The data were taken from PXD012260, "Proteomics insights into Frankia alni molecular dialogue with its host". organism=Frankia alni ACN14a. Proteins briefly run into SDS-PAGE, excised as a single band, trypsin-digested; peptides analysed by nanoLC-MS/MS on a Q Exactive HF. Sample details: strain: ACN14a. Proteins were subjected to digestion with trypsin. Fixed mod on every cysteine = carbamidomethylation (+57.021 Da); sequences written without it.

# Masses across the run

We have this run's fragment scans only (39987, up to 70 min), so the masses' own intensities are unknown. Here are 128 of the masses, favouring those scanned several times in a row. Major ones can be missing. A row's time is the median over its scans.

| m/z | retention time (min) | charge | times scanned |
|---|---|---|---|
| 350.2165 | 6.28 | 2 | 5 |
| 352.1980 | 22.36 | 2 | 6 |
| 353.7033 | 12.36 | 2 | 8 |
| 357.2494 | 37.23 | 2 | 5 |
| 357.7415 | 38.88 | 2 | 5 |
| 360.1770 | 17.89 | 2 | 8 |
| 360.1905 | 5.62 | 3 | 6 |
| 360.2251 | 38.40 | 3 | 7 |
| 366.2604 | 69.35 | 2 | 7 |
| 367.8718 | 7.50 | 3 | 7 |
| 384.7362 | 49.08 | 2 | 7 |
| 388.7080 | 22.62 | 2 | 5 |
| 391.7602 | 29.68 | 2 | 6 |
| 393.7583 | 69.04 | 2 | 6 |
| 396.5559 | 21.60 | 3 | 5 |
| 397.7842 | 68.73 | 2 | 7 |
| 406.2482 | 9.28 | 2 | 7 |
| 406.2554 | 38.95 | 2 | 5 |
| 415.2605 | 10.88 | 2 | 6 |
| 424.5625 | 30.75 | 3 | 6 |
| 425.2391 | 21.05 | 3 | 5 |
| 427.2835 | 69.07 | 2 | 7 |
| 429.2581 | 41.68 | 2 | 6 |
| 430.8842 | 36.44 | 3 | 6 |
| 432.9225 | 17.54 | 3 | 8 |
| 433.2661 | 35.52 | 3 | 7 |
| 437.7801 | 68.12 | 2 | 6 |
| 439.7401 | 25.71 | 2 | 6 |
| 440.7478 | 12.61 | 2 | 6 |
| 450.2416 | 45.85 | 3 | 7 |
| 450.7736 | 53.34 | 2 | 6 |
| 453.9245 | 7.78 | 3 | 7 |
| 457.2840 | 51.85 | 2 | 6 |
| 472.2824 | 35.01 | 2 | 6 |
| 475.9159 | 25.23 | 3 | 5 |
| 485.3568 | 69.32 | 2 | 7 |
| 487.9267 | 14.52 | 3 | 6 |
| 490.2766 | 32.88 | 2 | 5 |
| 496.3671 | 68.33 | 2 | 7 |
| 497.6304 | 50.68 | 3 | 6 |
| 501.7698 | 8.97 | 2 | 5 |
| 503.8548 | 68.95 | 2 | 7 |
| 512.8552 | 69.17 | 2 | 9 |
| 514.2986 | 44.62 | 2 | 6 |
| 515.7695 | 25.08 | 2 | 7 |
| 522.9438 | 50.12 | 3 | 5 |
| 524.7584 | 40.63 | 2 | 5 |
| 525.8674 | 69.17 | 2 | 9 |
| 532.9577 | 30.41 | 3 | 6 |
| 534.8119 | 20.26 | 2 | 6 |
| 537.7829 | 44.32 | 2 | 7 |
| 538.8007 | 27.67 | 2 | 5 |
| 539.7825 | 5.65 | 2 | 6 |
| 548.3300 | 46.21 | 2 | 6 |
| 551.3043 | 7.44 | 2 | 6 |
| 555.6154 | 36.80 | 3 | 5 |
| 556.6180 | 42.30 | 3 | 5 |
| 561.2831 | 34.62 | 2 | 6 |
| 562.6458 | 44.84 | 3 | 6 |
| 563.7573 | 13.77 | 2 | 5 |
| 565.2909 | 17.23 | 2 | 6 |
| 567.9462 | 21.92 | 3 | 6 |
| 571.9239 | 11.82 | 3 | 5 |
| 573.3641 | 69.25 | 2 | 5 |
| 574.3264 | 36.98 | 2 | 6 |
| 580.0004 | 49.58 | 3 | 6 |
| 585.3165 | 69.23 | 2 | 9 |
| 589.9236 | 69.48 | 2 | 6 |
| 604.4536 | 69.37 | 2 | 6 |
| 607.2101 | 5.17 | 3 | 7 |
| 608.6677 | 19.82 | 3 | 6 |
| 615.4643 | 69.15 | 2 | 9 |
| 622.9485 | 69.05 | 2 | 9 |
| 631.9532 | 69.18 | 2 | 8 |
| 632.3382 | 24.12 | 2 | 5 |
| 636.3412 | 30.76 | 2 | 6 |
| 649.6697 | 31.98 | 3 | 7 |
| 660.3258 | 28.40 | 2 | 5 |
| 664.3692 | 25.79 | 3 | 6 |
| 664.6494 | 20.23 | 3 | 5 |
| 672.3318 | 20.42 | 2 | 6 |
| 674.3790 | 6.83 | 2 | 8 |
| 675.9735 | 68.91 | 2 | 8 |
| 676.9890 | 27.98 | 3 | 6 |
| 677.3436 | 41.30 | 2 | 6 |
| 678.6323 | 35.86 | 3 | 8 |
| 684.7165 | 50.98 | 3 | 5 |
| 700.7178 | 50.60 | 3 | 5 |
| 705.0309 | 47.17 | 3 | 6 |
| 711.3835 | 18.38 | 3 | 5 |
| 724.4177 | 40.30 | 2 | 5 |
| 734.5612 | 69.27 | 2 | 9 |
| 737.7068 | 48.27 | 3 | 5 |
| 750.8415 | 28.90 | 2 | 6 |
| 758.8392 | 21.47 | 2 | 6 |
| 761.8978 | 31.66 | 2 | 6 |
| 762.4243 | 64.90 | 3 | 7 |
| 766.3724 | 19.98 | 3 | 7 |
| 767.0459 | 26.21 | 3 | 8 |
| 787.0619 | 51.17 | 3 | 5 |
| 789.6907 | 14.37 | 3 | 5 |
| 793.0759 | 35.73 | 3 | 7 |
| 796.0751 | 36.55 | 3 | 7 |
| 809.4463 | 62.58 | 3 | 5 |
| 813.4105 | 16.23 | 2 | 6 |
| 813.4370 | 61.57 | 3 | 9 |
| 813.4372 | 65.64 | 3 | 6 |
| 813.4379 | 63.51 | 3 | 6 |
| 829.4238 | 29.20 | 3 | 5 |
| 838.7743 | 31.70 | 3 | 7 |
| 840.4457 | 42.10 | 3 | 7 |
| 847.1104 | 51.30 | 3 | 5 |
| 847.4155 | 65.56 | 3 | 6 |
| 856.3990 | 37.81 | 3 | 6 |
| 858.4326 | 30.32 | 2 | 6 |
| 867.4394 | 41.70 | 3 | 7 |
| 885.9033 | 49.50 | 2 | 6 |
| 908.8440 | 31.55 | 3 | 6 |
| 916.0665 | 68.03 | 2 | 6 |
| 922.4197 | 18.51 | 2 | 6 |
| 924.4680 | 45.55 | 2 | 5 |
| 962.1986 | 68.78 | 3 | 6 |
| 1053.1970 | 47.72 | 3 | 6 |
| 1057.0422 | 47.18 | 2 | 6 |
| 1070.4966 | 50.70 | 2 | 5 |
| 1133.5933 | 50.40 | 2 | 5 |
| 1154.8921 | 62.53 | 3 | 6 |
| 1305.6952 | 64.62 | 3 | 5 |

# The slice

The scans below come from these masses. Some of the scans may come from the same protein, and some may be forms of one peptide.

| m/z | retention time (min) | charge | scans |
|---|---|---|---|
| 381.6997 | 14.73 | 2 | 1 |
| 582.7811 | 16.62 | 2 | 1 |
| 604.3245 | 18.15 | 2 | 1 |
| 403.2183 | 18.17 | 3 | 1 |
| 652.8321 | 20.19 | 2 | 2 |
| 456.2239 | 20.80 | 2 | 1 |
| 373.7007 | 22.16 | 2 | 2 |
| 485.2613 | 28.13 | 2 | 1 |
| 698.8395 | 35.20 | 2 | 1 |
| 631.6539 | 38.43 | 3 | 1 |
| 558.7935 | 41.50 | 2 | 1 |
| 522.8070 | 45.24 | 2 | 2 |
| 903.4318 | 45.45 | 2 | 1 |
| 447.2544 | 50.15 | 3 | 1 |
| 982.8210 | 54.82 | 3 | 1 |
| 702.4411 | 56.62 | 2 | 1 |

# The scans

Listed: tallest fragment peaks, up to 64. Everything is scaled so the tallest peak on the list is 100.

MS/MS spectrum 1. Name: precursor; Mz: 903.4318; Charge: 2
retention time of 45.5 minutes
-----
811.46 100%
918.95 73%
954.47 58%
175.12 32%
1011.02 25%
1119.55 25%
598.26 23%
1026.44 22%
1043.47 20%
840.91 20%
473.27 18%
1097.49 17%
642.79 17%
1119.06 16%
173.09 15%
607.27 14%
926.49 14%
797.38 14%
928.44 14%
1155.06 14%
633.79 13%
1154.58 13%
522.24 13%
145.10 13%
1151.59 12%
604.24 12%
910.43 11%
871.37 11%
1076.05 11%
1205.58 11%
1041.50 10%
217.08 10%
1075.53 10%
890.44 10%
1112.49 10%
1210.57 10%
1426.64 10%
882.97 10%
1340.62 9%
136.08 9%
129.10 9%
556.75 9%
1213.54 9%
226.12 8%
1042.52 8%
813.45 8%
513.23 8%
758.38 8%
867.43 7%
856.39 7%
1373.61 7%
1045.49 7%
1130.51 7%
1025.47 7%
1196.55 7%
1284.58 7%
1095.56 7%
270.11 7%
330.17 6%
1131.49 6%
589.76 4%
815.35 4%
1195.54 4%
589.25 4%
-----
Explained peaks: no ion series assigned
Putative peptide: unassigned

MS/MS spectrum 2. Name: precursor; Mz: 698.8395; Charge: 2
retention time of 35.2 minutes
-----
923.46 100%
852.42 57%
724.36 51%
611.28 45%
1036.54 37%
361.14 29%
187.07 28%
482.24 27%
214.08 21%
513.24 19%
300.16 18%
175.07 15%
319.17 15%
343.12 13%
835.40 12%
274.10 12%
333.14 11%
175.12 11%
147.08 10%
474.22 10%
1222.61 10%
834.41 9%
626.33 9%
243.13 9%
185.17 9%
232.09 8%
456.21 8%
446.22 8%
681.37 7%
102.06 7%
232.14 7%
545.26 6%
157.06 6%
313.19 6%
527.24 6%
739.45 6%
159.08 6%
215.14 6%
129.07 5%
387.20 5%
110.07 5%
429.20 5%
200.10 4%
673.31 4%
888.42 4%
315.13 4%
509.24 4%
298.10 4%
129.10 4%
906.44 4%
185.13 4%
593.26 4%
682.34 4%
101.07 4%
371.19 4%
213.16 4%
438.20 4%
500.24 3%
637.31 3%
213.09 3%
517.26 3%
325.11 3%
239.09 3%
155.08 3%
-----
Explained peaks:
175.12: y1+ +R
232.14: y2+ +G
319.17: y3+ +S
482.24: y4+ +Y
611.28: y5+ +E
724.36: y6+ +I
852.42: y7+ +Q
923.46: y8+ +A
1036.54: y9+ +L
1222.61: y11+ +GE
175.07: b2+ +SS
232.09: b3+ +G
361.14: b4+ +E
474.22: b5+ +L
545.26: b6+ +A
593.26: y5-H2O+
834.41: y7-H2O+
835.40: y7-NH3+
906.44: y8-NH3+
157.06: b2-H2O+
214.08: b3-H2O+
343.12: b4-H2O+
456.21: b5-H2O+
527.24: b6-H2O+
147.08: a2+
333.14: a4+
446.22: a5+
517.26: a6+
159.08: internal GE-CO
185.13: internal LA
187.07: internal GE
200.10: internal AQ
215.14: internal EL-CO
243.13: internal EL
274.10: internal SGE
300.16: internal GEL
313.19: internal LAQ
371.19: internal QIE
101.07: imm. Q
102.06: imm. E
Putative peptide: SSGELAQIEYSGR
ID confidence: confident

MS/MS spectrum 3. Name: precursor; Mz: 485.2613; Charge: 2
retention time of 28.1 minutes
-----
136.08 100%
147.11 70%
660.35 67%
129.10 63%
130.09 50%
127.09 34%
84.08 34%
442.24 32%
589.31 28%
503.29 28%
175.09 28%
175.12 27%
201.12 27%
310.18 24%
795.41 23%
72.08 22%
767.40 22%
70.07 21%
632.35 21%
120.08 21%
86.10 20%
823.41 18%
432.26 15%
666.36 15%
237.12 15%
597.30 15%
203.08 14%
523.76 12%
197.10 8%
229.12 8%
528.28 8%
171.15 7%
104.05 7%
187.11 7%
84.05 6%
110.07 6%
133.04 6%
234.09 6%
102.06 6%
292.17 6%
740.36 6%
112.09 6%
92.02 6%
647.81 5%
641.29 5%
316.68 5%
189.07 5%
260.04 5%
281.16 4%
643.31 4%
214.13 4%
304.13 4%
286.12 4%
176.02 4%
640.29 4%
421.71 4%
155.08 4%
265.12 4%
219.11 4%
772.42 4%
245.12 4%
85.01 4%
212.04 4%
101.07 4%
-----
Explained peaks:
147.11: y1+ +K
310.18: y2+ +Y
528.28: y4+ +FA
643.31: y5+ +D
214.13: b2+ +GR
442.24: b4+ +LD
589.31: b5+ +F
660.35: b6+ +A
823.41: b7+ +Y
129.10: y1-H2O+
130.09: y1-NH3+
292.17: y2-H2O+
197.10: b2-NH3+
632.35: a6+
795.41: a7+
201.12: internal LD-CO
219.11: internal FA
229.12: internal LD
84.08: imm. K-NH3
86.10: imm. L/I
112.09: imm. R-NH3
120.08: imm. F
136.08: imm. Y
Putative peptide: GRLDFAYK
ID confidence: confident
Apparently also in the isolation window: AMTYAGISR [z=2] - y1+ 175.12, b2+ 203.08, b3+ 304.13, y4+ 432.26, y5+ 503.29, y6+ 666.36, y7+ 767.40

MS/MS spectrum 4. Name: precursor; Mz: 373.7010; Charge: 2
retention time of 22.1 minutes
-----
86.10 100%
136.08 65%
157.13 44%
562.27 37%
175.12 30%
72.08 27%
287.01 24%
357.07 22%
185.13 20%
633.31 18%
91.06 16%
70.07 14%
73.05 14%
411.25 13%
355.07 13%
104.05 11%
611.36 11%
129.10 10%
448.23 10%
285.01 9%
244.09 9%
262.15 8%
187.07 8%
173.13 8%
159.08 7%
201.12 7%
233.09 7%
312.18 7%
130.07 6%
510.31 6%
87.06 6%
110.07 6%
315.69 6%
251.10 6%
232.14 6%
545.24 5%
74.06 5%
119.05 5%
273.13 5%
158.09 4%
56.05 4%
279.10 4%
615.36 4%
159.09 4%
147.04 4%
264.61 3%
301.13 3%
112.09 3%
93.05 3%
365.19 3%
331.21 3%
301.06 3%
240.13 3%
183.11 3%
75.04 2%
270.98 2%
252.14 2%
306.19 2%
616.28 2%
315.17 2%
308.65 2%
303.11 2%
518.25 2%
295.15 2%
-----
Explained peaks:
175.12: y1+ +R
232.14: y2+ +G
331.21: y3+ +V
615.36: y6+ +GNL
303.11: b3+ +MGN
158.09: y1-NH3+
365.19: parent-NH3++
72.08: imm. V
86.10: imm. L/I
87.06: imm. N
104.05: imm. M
112.09: imm. R-NH3
Putative peptide: MGNLVGR
ID confidence: confident

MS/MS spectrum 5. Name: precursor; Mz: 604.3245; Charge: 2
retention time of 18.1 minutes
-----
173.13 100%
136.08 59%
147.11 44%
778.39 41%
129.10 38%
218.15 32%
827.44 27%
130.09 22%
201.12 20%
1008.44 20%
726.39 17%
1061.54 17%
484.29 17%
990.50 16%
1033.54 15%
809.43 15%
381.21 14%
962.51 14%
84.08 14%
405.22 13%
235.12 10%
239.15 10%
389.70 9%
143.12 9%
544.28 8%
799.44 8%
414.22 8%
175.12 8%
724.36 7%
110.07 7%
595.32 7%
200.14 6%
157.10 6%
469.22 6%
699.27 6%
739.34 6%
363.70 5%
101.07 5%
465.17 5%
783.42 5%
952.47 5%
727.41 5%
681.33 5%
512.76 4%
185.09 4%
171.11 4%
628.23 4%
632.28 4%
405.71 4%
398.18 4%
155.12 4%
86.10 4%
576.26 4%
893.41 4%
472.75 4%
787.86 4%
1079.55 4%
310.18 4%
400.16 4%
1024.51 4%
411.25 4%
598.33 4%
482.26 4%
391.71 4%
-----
Explained peaks:
147.11: y1+ +K
218.15: y2+ +A
381.21: y3+ +Y
482.26: y4+ +T
724.36: y7+ +GGQ
952.47: y9+ +LD
484.29: b4+
598.33: b6+ +GG
726.39: b7+ +Q
363.70: b7++
827.44: b8+ +T
414.22: b8++
990.50: b9+ +Y
1061.54: b10+ +A
129.10: y1-H2O+
130.09: y1-NH3+
200.14: y2-H2O+
201.12: y2-NH3+
239.15: b2-NH3+
809.43: b8-H2O+
405.22: b8-H2O++
799.44: a8+
962.51: a9+
1033.54: a10+
595.32: parent-H2O++
84.08: imm. K-NH3
86.10: imm. L/I
101.07: imm. Q
136.08: imm. Y
Putative peptide: VRLDGGQTYAK
ID confidence: confident
Apparently also in the isolation window: TVDDPHYAYK [z=2] - y2+ 310.18, y4+ 544.28, y5+ 681.33, y6+ 778.39, y7+ 893.41, y8+ 1008.44

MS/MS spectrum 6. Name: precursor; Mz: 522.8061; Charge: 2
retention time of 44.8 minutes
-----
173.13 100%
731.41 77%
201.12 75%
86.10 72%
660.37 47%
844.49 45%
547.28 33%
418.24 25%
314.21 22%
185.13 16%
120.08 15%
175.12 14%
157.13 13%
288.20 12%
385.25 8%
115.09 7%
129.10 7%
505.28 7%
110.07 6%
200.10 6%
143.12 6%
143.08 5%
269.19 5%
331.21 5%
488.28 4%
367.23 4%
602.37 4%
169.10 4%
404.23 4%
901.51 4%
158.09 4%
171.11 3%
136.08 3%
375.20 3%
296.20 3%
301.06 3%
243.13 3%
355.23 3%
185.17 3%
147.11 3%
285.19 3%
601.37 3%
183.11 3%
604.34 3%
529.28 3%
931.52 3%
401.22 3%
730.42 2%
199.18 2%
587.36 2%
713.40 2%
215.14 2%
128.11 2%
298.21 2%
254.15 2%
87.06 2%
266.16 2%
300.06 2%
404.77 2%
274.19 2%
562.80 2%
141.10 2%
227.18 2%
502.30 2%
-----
Explained peaks:
175.12: y1+ +R
274.19: y2+ +V
331.21: y3+ +G
418.24: y4+ +S
547.28: y5+ +E
660.37: y6+ +L
731.41: y7+ +A
844.49: y8+ +L
201.12: b2+ +SL
314.21: b3+ +L
385.25: b4+ +A
158.09: y1-NH3+
401.22: y4-NH3+
529.28: y5-H2O+
713.40: y7-H2O+
183.11: b2-H2O+
296.20: b3-H2O+
367.23: b4-H2O+
173.13: a2+
157.13: internal LA-CO
185.13: internal LA
199.18: internal LL-CO
215.14: internal LE-CO
227.18: internal LL
243.13: internal LE
298.21: internal LLA
86.10: imm. L/I
Putative peptide: SLLALESGVR
ID confidence: confident

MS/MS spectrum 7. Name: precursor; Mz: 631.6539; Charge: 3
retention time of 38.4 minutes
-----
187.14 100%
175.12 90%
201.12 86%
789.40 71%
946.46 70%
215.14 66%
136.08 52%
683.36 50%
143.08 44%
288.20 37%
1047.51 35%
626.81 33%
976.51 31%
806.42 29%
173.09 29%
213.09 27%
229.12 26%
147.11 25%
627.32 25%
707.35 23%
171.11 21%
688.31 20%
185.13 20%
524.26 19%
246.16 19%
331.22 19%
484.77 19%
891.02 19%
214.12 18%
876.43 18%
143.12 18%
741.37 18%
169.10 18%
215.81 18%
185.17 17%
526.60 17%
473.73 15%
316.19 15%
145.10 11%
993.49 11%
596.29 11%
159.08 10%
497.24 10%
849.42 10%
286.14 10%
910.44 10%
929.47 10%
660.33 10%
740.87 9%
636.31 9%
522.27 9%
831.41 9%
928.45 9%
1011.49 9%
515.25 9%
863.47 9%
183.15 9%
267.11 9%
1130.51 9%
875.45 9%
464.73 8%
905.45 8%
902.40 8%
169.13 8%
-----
Explained peaks:
175.12: y1+ +R
331.22: y2+ +R
626.81: y10++
683.36: y11++ +L
740.87: y12++ +D
789.40: y13++ +P
143.08: b2+ +AA
214.12: b3+ +A
831.41: y14-NH3++
741.37: y12++ 13C
Putative peptide: AAATPDLPMLVDNHDRR picked at isotope +1
ID confidence: confident

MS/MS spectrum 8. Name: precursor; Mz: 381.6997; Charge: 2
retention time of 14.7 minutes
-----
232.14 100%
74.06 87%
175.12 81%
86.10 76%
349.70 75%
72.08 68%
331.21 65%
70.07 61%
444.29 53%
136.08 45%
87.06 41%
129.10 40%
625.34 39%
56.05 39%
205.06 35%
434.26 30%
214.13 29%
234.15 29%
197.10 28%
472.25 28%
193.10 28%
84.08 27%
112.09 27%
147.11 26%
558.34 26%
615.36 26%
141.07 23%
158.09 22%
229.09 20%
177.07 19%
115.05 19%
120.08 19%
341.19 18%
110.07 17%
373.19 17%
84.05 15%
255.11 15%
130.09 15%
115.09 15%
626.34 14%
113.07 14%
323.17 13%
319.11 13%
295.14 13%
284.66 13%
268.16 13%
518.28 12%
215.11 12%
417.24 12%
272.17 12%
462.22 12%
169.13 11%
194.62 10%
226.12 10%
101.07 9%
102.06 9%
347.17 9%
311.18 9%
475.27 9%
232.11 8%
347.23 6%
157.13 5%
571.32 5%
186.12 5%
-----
Relative to scan 4, this peptide measures about 16.00 Da heavier. The peaks in common include scan 4's y1+, y2+, y3+ and y6+. Shifted by that mass: that scan's b3+ to 319.11.
Explained peaks:
175.12: y1+ +R
232.14: y2+ +G
331.21: y3+ +V
444.29: y4+ +L
558.34: y5+ +N
615.36: y6+ +G
205.06: b2+ +M[Oxidation]G
319.11: b3+ +N
158.09: y1-NH3+
214.13: y2-H2O+
215.11: y2-NH3+
141.07: b2-CH4SO+
255.11: b3-CH4SO+
177.07: a2+
349.70: parent-CH4SO++
373.19: parent-NH3++
72.08: imm. V
86.10: imm. L/I
87.06: imm. N
112.09: imm. R-NH3
Putative peptide: M[Oxidation]GNLVGR
ID confidence: confident

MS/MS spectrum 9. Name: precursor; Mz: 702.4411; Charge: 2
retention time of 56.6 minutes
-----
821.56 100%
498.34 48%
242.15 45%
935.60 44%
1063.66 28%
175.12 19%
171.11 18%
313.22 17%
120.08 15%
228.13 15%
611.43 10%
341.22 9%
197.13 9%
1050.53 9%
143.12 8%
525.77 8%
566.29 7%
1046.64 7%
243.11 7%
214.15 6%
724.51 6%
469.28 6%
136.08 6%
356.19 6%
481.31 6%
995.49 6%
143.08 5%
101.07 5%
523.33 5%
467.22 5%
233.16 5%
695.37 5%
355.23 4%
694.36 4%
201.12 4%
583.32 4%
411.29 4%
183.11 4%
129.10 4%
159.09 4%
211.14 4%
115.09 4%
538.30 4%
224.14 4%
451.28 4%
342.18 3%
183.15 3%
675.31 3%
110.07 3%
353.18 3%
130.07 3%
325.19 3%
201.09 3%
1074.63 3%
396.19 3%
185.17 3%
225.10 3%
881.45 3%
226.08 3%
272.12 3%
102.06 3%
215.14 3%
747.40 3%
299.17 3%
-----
Explained peaks:
175.12: y1+ +R
498.34: y4+ +PLL
611.43: y5+ +I
724.51: y6+ +I
821.56: y7+ +P
411.29: y7++
935.60: y8+ +N
1063.66: y9+ +Q
171.11: b2+ +LG
242.15: b3+ +A
341.22: b4+ +V
469.28: b5+ +Q
583.32: b6+ +N
481.31: y4-NH3+
1046.64: y9-NH3+
224.14: b3-H2O+
566.29: b6-NH3+
143.12: a2+
214.15: a3+
313.22: a4+
183.15: internal PI-CO
211.14: internal PI
228.13: internal VQ
243.11: internal QN
299.17: internal AVQ
325.19: internal NPI
342.18: internal VQN
356.19: internal GAVQ
101.07: imm. Q
Putative peptide: LGAVQNPIIPLLR
ID confidence: confident

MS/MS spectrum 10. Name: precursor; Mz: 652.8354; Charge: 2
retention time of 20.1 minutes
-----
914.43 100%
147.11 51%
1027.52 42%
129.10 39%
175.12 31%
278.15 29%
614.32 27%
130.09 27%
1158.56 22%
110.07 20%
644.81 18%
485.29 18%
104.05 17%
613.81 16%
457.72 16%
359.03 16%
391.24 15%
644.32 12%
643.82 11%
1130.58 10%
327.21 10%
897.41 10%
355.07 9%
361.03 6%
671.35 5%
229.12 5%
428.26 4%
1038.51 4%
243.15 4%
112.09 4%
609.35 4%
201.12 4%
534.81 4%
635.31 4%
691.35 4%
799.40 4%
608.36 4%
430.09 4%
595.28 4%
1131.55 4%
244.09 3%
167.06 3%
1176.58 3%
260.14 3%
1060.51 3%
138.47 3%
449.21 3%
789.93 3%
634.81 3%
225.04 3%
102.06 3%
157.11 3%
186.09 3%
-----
Explained peaks:
147.11: y1+ +K
278.15: y2+ +M
391.24: y3+ +L
691.35: y6+ +GQD
327.21: b3+ +RAV
428.26: b4+ +T
614.32: b6+ +GE
671.35: b7+ +G
799.40: b8+ +Q
914.43: b9+ +D
457.72: b9++
1027.52: b10+ +L
1158.56: b11+ +M
129.10: y1-H2O+
130.09: y1-NH3+
260.14: y2-H2O+
1060.51: y10-NH3+
897.41: b9-NH3+
449.21: b9-NH3++
643.82: parent-H2O++
644.32: parent-NH3++
186.09: internal GQ
201.12: internal VT
229.12: internal DL
244.09: internal QD
102.06: imm. E
104.05: imm. M
112.09: imm. R-NH3
Putative peptide: RAVTGEGQDLMK
ID confidence: confident

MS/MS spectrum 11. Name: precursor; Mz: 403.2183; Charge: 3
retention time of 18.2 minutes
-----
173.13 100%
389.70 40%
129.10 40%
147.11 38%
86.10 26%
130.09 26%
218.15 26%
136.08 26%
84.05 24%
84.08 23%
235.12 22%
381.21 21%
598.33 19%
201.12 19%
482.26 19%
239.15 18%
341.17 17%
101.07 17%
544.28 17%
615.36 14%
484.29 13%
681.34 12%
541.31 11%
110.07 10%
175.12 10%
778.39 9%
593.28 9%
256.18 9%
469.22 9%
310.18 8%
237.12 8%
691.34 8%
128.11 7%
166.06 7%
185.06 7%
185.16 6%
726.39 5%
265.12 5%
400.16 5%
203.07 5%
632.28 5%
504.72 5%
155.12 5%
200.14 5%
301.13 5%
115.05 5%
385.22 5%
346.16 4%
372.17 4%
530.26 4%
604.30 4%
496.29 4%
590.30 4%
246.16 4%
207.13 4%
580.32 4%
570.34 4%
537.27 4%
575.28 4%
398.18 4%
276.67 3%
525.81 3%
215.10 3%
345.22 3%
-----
The same neutral mass as scan 5, in a different charge state and at about the same time. Recurring here: that scan's b4+, b6+, b7+, y1+, y2+, y3+ and y4+.
Explained peaks:
147.11: y1+ +K
218.15: y2+ +A
381.21: y3+ +Y
482.26: y4+ +T
256.18: b2+ +VR
484.29: b4+ +LD
541.31: b5+ +G
598.33: b6+ +G
726.39: b7+ +Q
129.10: y1-H2O+
130.09: y1-NH3+
200.14: y2-H2O+
201.12: y2-NH3+
239.15: b2-NH3+
580.32: b6-H2O+
570.34: a6+
385.22: internal RLD
84.05: imm. Q-NH3
84.08: imm. K-NH3
86.10: imm. L/I
101.07: imm. Q
136.08: imm. Y
Putative peptide: VRLDGGQTYAK
ID confidence: confident

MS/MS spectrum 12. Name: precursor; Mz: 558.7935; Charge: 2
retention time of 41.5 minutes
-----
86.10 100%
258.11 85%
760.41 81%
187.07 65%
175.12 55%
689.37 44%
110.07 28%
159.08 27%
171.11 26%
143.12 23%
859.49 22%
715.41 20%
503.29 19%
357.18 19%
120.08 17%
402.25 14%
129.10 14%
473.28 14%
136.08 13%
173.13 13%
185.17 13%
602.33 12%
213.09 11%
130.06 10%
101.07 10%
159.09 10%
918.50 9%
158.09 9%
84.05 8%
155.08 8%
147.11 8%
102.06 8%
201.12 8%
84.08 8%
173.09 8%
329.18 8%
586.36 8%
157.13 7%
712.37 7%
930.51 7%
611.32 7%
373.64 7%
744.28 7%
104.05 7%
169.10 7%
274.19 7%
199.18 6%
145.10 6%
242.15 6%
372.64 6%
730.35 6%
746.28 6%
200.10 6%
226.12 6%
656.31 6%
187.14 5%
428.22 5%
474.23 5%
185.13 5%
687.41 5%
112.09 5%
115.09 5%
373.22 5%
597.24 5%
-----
Explained peaks:
175.12: y1+ +R
274.19: y2+ +V
402.25: y4+ +AG
503.29: y5+ +T
689.37: y6+ +W
760.41: y7+ +A
930.51: y9+ +AV
187.07: b2+ +DA
258.11: b3+ +A
357.18: b4+ +V
428.22: b5+ +A
158.09: y1-NH3+
159.08: a2+
329.18: a4+
143.12: internal AV-CO
145.10: internal TA-CO
155.08: internal TA-H2O
171.11: internal AV
173.09: internal TA
242.15: internal AAV
112.09: imm. R-NH3
159.09: imm. W
Putative peptide: DAAVAWTAGVR
ID confidence: confident
Apparently also in the isolation window: HLCADM[Oxidation]LVLVEQAR [z=3] - b5+ 597.24, y5+ 602.33, y6+ 715.41, b6+ 744.28

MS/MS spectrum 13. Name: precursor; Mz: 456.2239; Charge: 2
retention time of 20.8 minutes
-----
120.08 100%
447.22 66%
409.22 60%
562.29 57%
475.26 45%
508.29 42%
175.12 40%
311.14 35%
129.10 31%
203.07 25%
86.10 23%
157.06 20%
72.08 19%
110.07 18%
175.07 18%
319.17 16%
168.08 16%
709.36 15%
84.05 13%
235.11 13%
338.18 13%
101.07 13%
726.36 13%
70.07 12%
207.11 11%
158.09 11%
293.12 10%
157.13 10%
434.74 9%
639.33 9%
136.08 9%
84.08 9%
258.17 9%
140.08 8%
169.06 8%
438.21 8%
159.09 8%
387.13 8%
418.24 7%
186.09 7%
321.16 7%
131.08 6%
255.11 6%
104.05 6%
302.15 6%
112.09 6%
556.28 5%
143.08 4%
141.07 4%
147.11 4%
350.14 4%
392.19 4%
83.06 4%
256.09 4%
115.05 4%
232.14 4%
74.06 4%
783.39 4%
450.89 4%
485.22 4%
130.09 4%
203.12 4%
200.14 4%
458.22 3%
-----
Explained peaks:
175.12: y1+ +R
338.18: y2+ +Y
409.22: y3+ +A
508.29: y4+ +V
639.33: y5+ +M
726.36: y6+ +S
783.39: y7+ +G
392.19: y7++
186.09: b2+ +QG
321.16: y2-NH3+
168.08: b2-H2O+
169.06: b2-NH3+
255.11: b3-H2O+
256.09: b3-NH3+
387.13: b4-NH3+
485.22: b5-H2O+
101.07: a1+
158.09: a2+
447.22: parent-H2O++
72.08: imm. V
84.05: imm. Q-NH3
104.05: imm. M
112.09: imm. R-NH3
136.08: imm. Y
Putative peptide: QGSMVAYR
ID confidence: confident
Apparently also in the isolation window: SDFSGVSGR [z=2] - b2+ 203.07, y2+ 232.14, y3+ 319.17, b3+ 350.14, y4+ 418.24, y5+ 475.26, y6+ 562.29, y7+ 709.36

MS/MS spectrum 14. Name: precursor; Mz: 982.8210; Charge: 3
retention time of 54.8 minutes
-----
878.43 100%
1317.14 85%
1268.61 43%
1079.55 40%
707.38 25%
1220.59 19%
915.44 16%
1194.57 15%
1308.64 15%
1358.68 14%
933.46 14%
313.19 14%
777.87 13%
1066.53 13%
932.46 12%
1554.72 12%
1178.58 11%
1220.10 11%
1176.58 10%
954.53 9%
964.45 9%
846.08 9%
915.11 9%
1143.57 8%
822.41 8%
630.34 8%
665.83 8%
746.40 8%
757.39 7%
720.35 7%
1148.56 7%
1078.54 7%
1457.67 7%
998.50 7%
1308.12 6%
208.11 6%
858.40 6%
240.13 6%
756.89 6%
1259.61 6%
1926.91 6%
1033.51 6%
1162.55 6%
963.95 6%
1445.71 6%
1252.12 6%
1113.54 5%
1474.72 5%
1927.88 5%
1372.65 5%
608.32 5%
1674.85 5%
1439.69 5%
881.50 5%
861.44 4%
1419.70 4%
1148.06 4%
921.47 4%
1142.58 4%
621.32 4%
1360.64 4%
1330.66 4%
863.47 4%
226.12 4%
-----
Explained peaks:
861.44: y8+
998.50: y9+ +H
1113.54: y10+ +D
1474.72: y13+ +FTL
1674.85: y15+ +SI
1078.54: y20++
1178.58: y22++ +AE
1252.12: y23++ +F
240.13: b3-H2O+
Putative peptide: GTVWFAESGSHISIFTLDHDSLTVNGR
ID confidence: probable
Apparently also in the isolation window: LAQPPSGYGIFVSRYDDGTVDVFTQGR [z=3] - b3+ 313.19, y5+ 608.32, y6+ 707.38, y7+ 822.41, y10+ 1079.55, y11+ 1194.57

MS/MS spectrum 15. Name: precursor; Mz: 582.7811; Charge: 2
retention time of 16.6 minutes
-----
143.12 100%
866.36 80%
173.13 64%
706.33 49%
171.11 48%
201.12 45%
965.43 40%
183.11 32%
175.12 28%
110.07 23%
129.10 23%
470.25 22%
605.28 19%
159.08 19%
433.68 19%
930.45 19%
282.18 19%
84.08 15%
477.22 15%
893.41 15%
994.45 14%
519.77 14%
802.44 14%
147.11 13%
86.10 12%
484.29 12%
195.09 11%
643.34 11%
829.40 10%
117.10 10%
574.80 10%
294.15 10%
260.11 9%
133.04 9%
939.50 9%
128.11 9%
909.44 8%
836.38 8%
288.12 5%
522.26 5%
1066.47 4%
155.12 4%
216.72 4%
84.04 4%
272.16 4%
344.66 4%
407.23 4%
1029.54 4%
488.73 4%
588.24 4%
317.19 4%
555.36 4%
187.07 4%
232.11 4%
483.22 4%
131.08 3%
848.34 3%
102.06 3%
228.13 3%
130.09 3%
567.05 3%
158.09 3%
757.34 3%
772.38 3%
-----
Explained peaks:
147.11: y1+ +K
294.15: y2+ +M[Oxidation]
407.23: y3+ +L
522.26: y4+ +D
836.38: y7+ +EGQ
893.41: y8+ +G
994.45: y9+ +T
171.11: b2+ +AV
272.16: b3+ +T
129.10: y1-H2O+
130.09: y1-NH3+
643.34: y6-CH4SO+
772.38: y7-CH4SO+
829.40: y8-CH4SO+
930.45: y9-CH4SO+
488.73: y9-H2O++
143.12: a2+
288.12: internal TGE
84.04: imm. E-H2O
84.08: imm. K-NH3
86.10: imm. L/I
102.06: imm. E
Putative peptide: AVTGEGQDLM[Oxidation]K
ID confidence: confident
Apparently also in the isolation window: VTVCTQCAAR [z=2] - y1+ 175.12, b2+ 201.12, y3+ 317.19, y4+ 477.22, y5+ 605.28, y6+ 706.33, y7+ 866.36, y8+ 965.43, y9+ 1066.47

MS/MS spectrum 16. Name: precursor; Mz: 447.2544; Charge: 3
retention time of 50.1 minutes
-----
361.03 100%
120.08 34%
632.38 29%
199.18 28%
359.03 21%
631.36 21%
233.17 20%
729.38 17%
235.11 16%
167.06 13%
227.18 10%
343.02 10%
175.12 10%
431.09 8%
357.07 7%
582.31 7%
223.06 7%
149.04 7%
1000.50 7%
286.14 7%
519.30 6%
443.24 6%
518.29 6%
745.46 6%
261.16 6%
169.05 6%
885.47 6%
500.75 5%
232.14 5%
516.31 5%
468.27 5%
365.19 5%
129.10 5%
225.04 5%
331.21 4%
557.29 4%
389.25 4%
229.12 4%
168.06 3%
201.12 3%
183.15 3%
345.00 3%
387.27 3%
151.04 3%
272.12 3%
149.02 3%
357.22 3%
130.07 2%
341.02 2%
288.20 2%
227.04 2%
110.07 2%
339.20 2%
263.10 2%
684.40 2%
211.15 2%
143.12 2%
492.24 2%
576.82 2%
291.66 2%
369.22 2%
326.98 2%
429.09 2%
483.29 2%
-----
Explained peaks:
175.12: y1+ +R
232.14: y2+ +G
331.21: y3+ +V
468.27: y4+ +H
582.31: y5+ +N
291.66: y5++
729.38: y6+ +F
365.19: y6++
885.47: y8+ +GV
443.24: y8++
1000.50: y9+ +D
500.75: y9++
557.29: y10++ +L
227.18: b2+ +IL
492.24: y9-NH3++
199.18: a2+
272.12: internal DGV
286.14: internal LDG
110.07: imm. H
120.08: imm. F
Putative peptide: ILLDGVFNHVGR
ID confidence: confident

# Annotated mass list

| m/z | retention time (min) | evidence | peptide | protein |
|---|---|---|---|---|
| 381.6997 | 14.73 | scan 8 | M[Oxidation]GNLVGR | AIM24 family protein (Q0RHP1) |
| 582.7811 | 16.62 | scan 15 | AVTGEGQDLM[Oxidation]K | AIM24 family protein (Q0RHP1) |
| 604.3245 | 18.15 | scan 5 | VRLDGGQTYAK | AIM24 family protein (Q0RHP1) |
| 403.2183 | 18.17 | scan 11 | VRLDGGQTYAK | AIM24 family protein (Q0RHP1) |
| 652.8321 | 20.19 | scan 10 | RAVTGEGQDLMK | AIM24 family protein (Q0RHP1) |
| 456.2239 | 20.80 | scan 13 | QGSMVAYR | AIM24 family protein (Q0RHP1) |
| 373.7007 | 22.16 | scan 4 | MGNLVGR | AIM24 family protein (Q0RHP1) |
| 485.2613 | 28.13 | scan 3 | GRLDFAYK | AIM24 family protein (Q0RHP1) |
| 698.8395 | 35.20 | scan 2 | SSGELAQIEYSGR | AIM24 family protein (Q0RHP1) |
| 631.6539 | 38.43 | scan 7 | AAATPDLPMLVDNHDRR picked at isotope +1 | Cyclohexanecarboxylate-CoA ligase (Q0RKC1) |
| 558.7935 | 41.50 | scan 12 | DAAVAWTAGVR | AIM24 family protein (Q0RHP1) |
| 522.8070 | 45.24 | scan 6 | SLLALESGVR | AIM24 family protein (Q0RHP1) |
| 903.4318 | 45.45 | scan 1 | unknown | - |
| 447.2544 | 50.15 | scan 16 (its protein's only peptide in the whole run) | ILLDGVFNHVGR | Cyclomaltodextrinase (Q0RND1) (rests on one peptide) |
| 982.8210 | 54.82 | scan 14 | GTVWFAESGSHISIFTLDHDSLTVNGR | AIM24 family protein (Q0RHP1) |
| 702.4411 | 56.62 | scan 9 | LGAVQNPIIPLLR | Cyclohexanecarboxylate-CoA ligase (Q0RKC1) |

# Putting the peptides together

- Scans 2, 3, 4, 5, 6, 8, 10, 11, 12, 13, 14 and 15: 10 peptides of AIM24 family protein (FRAAL4342, Q0RHP1). These scans cover residues 29-55, 65-76, 81-117, 168-178 and 187-206 of its 227 residues.
- Scans 7 and 9: 2 peptides of Cyclohexanecarboxylate-CoA ligase (FRAAL3393, Q0RKC1). These scans cover residues 19-35 and 83-95 of its 550 residues.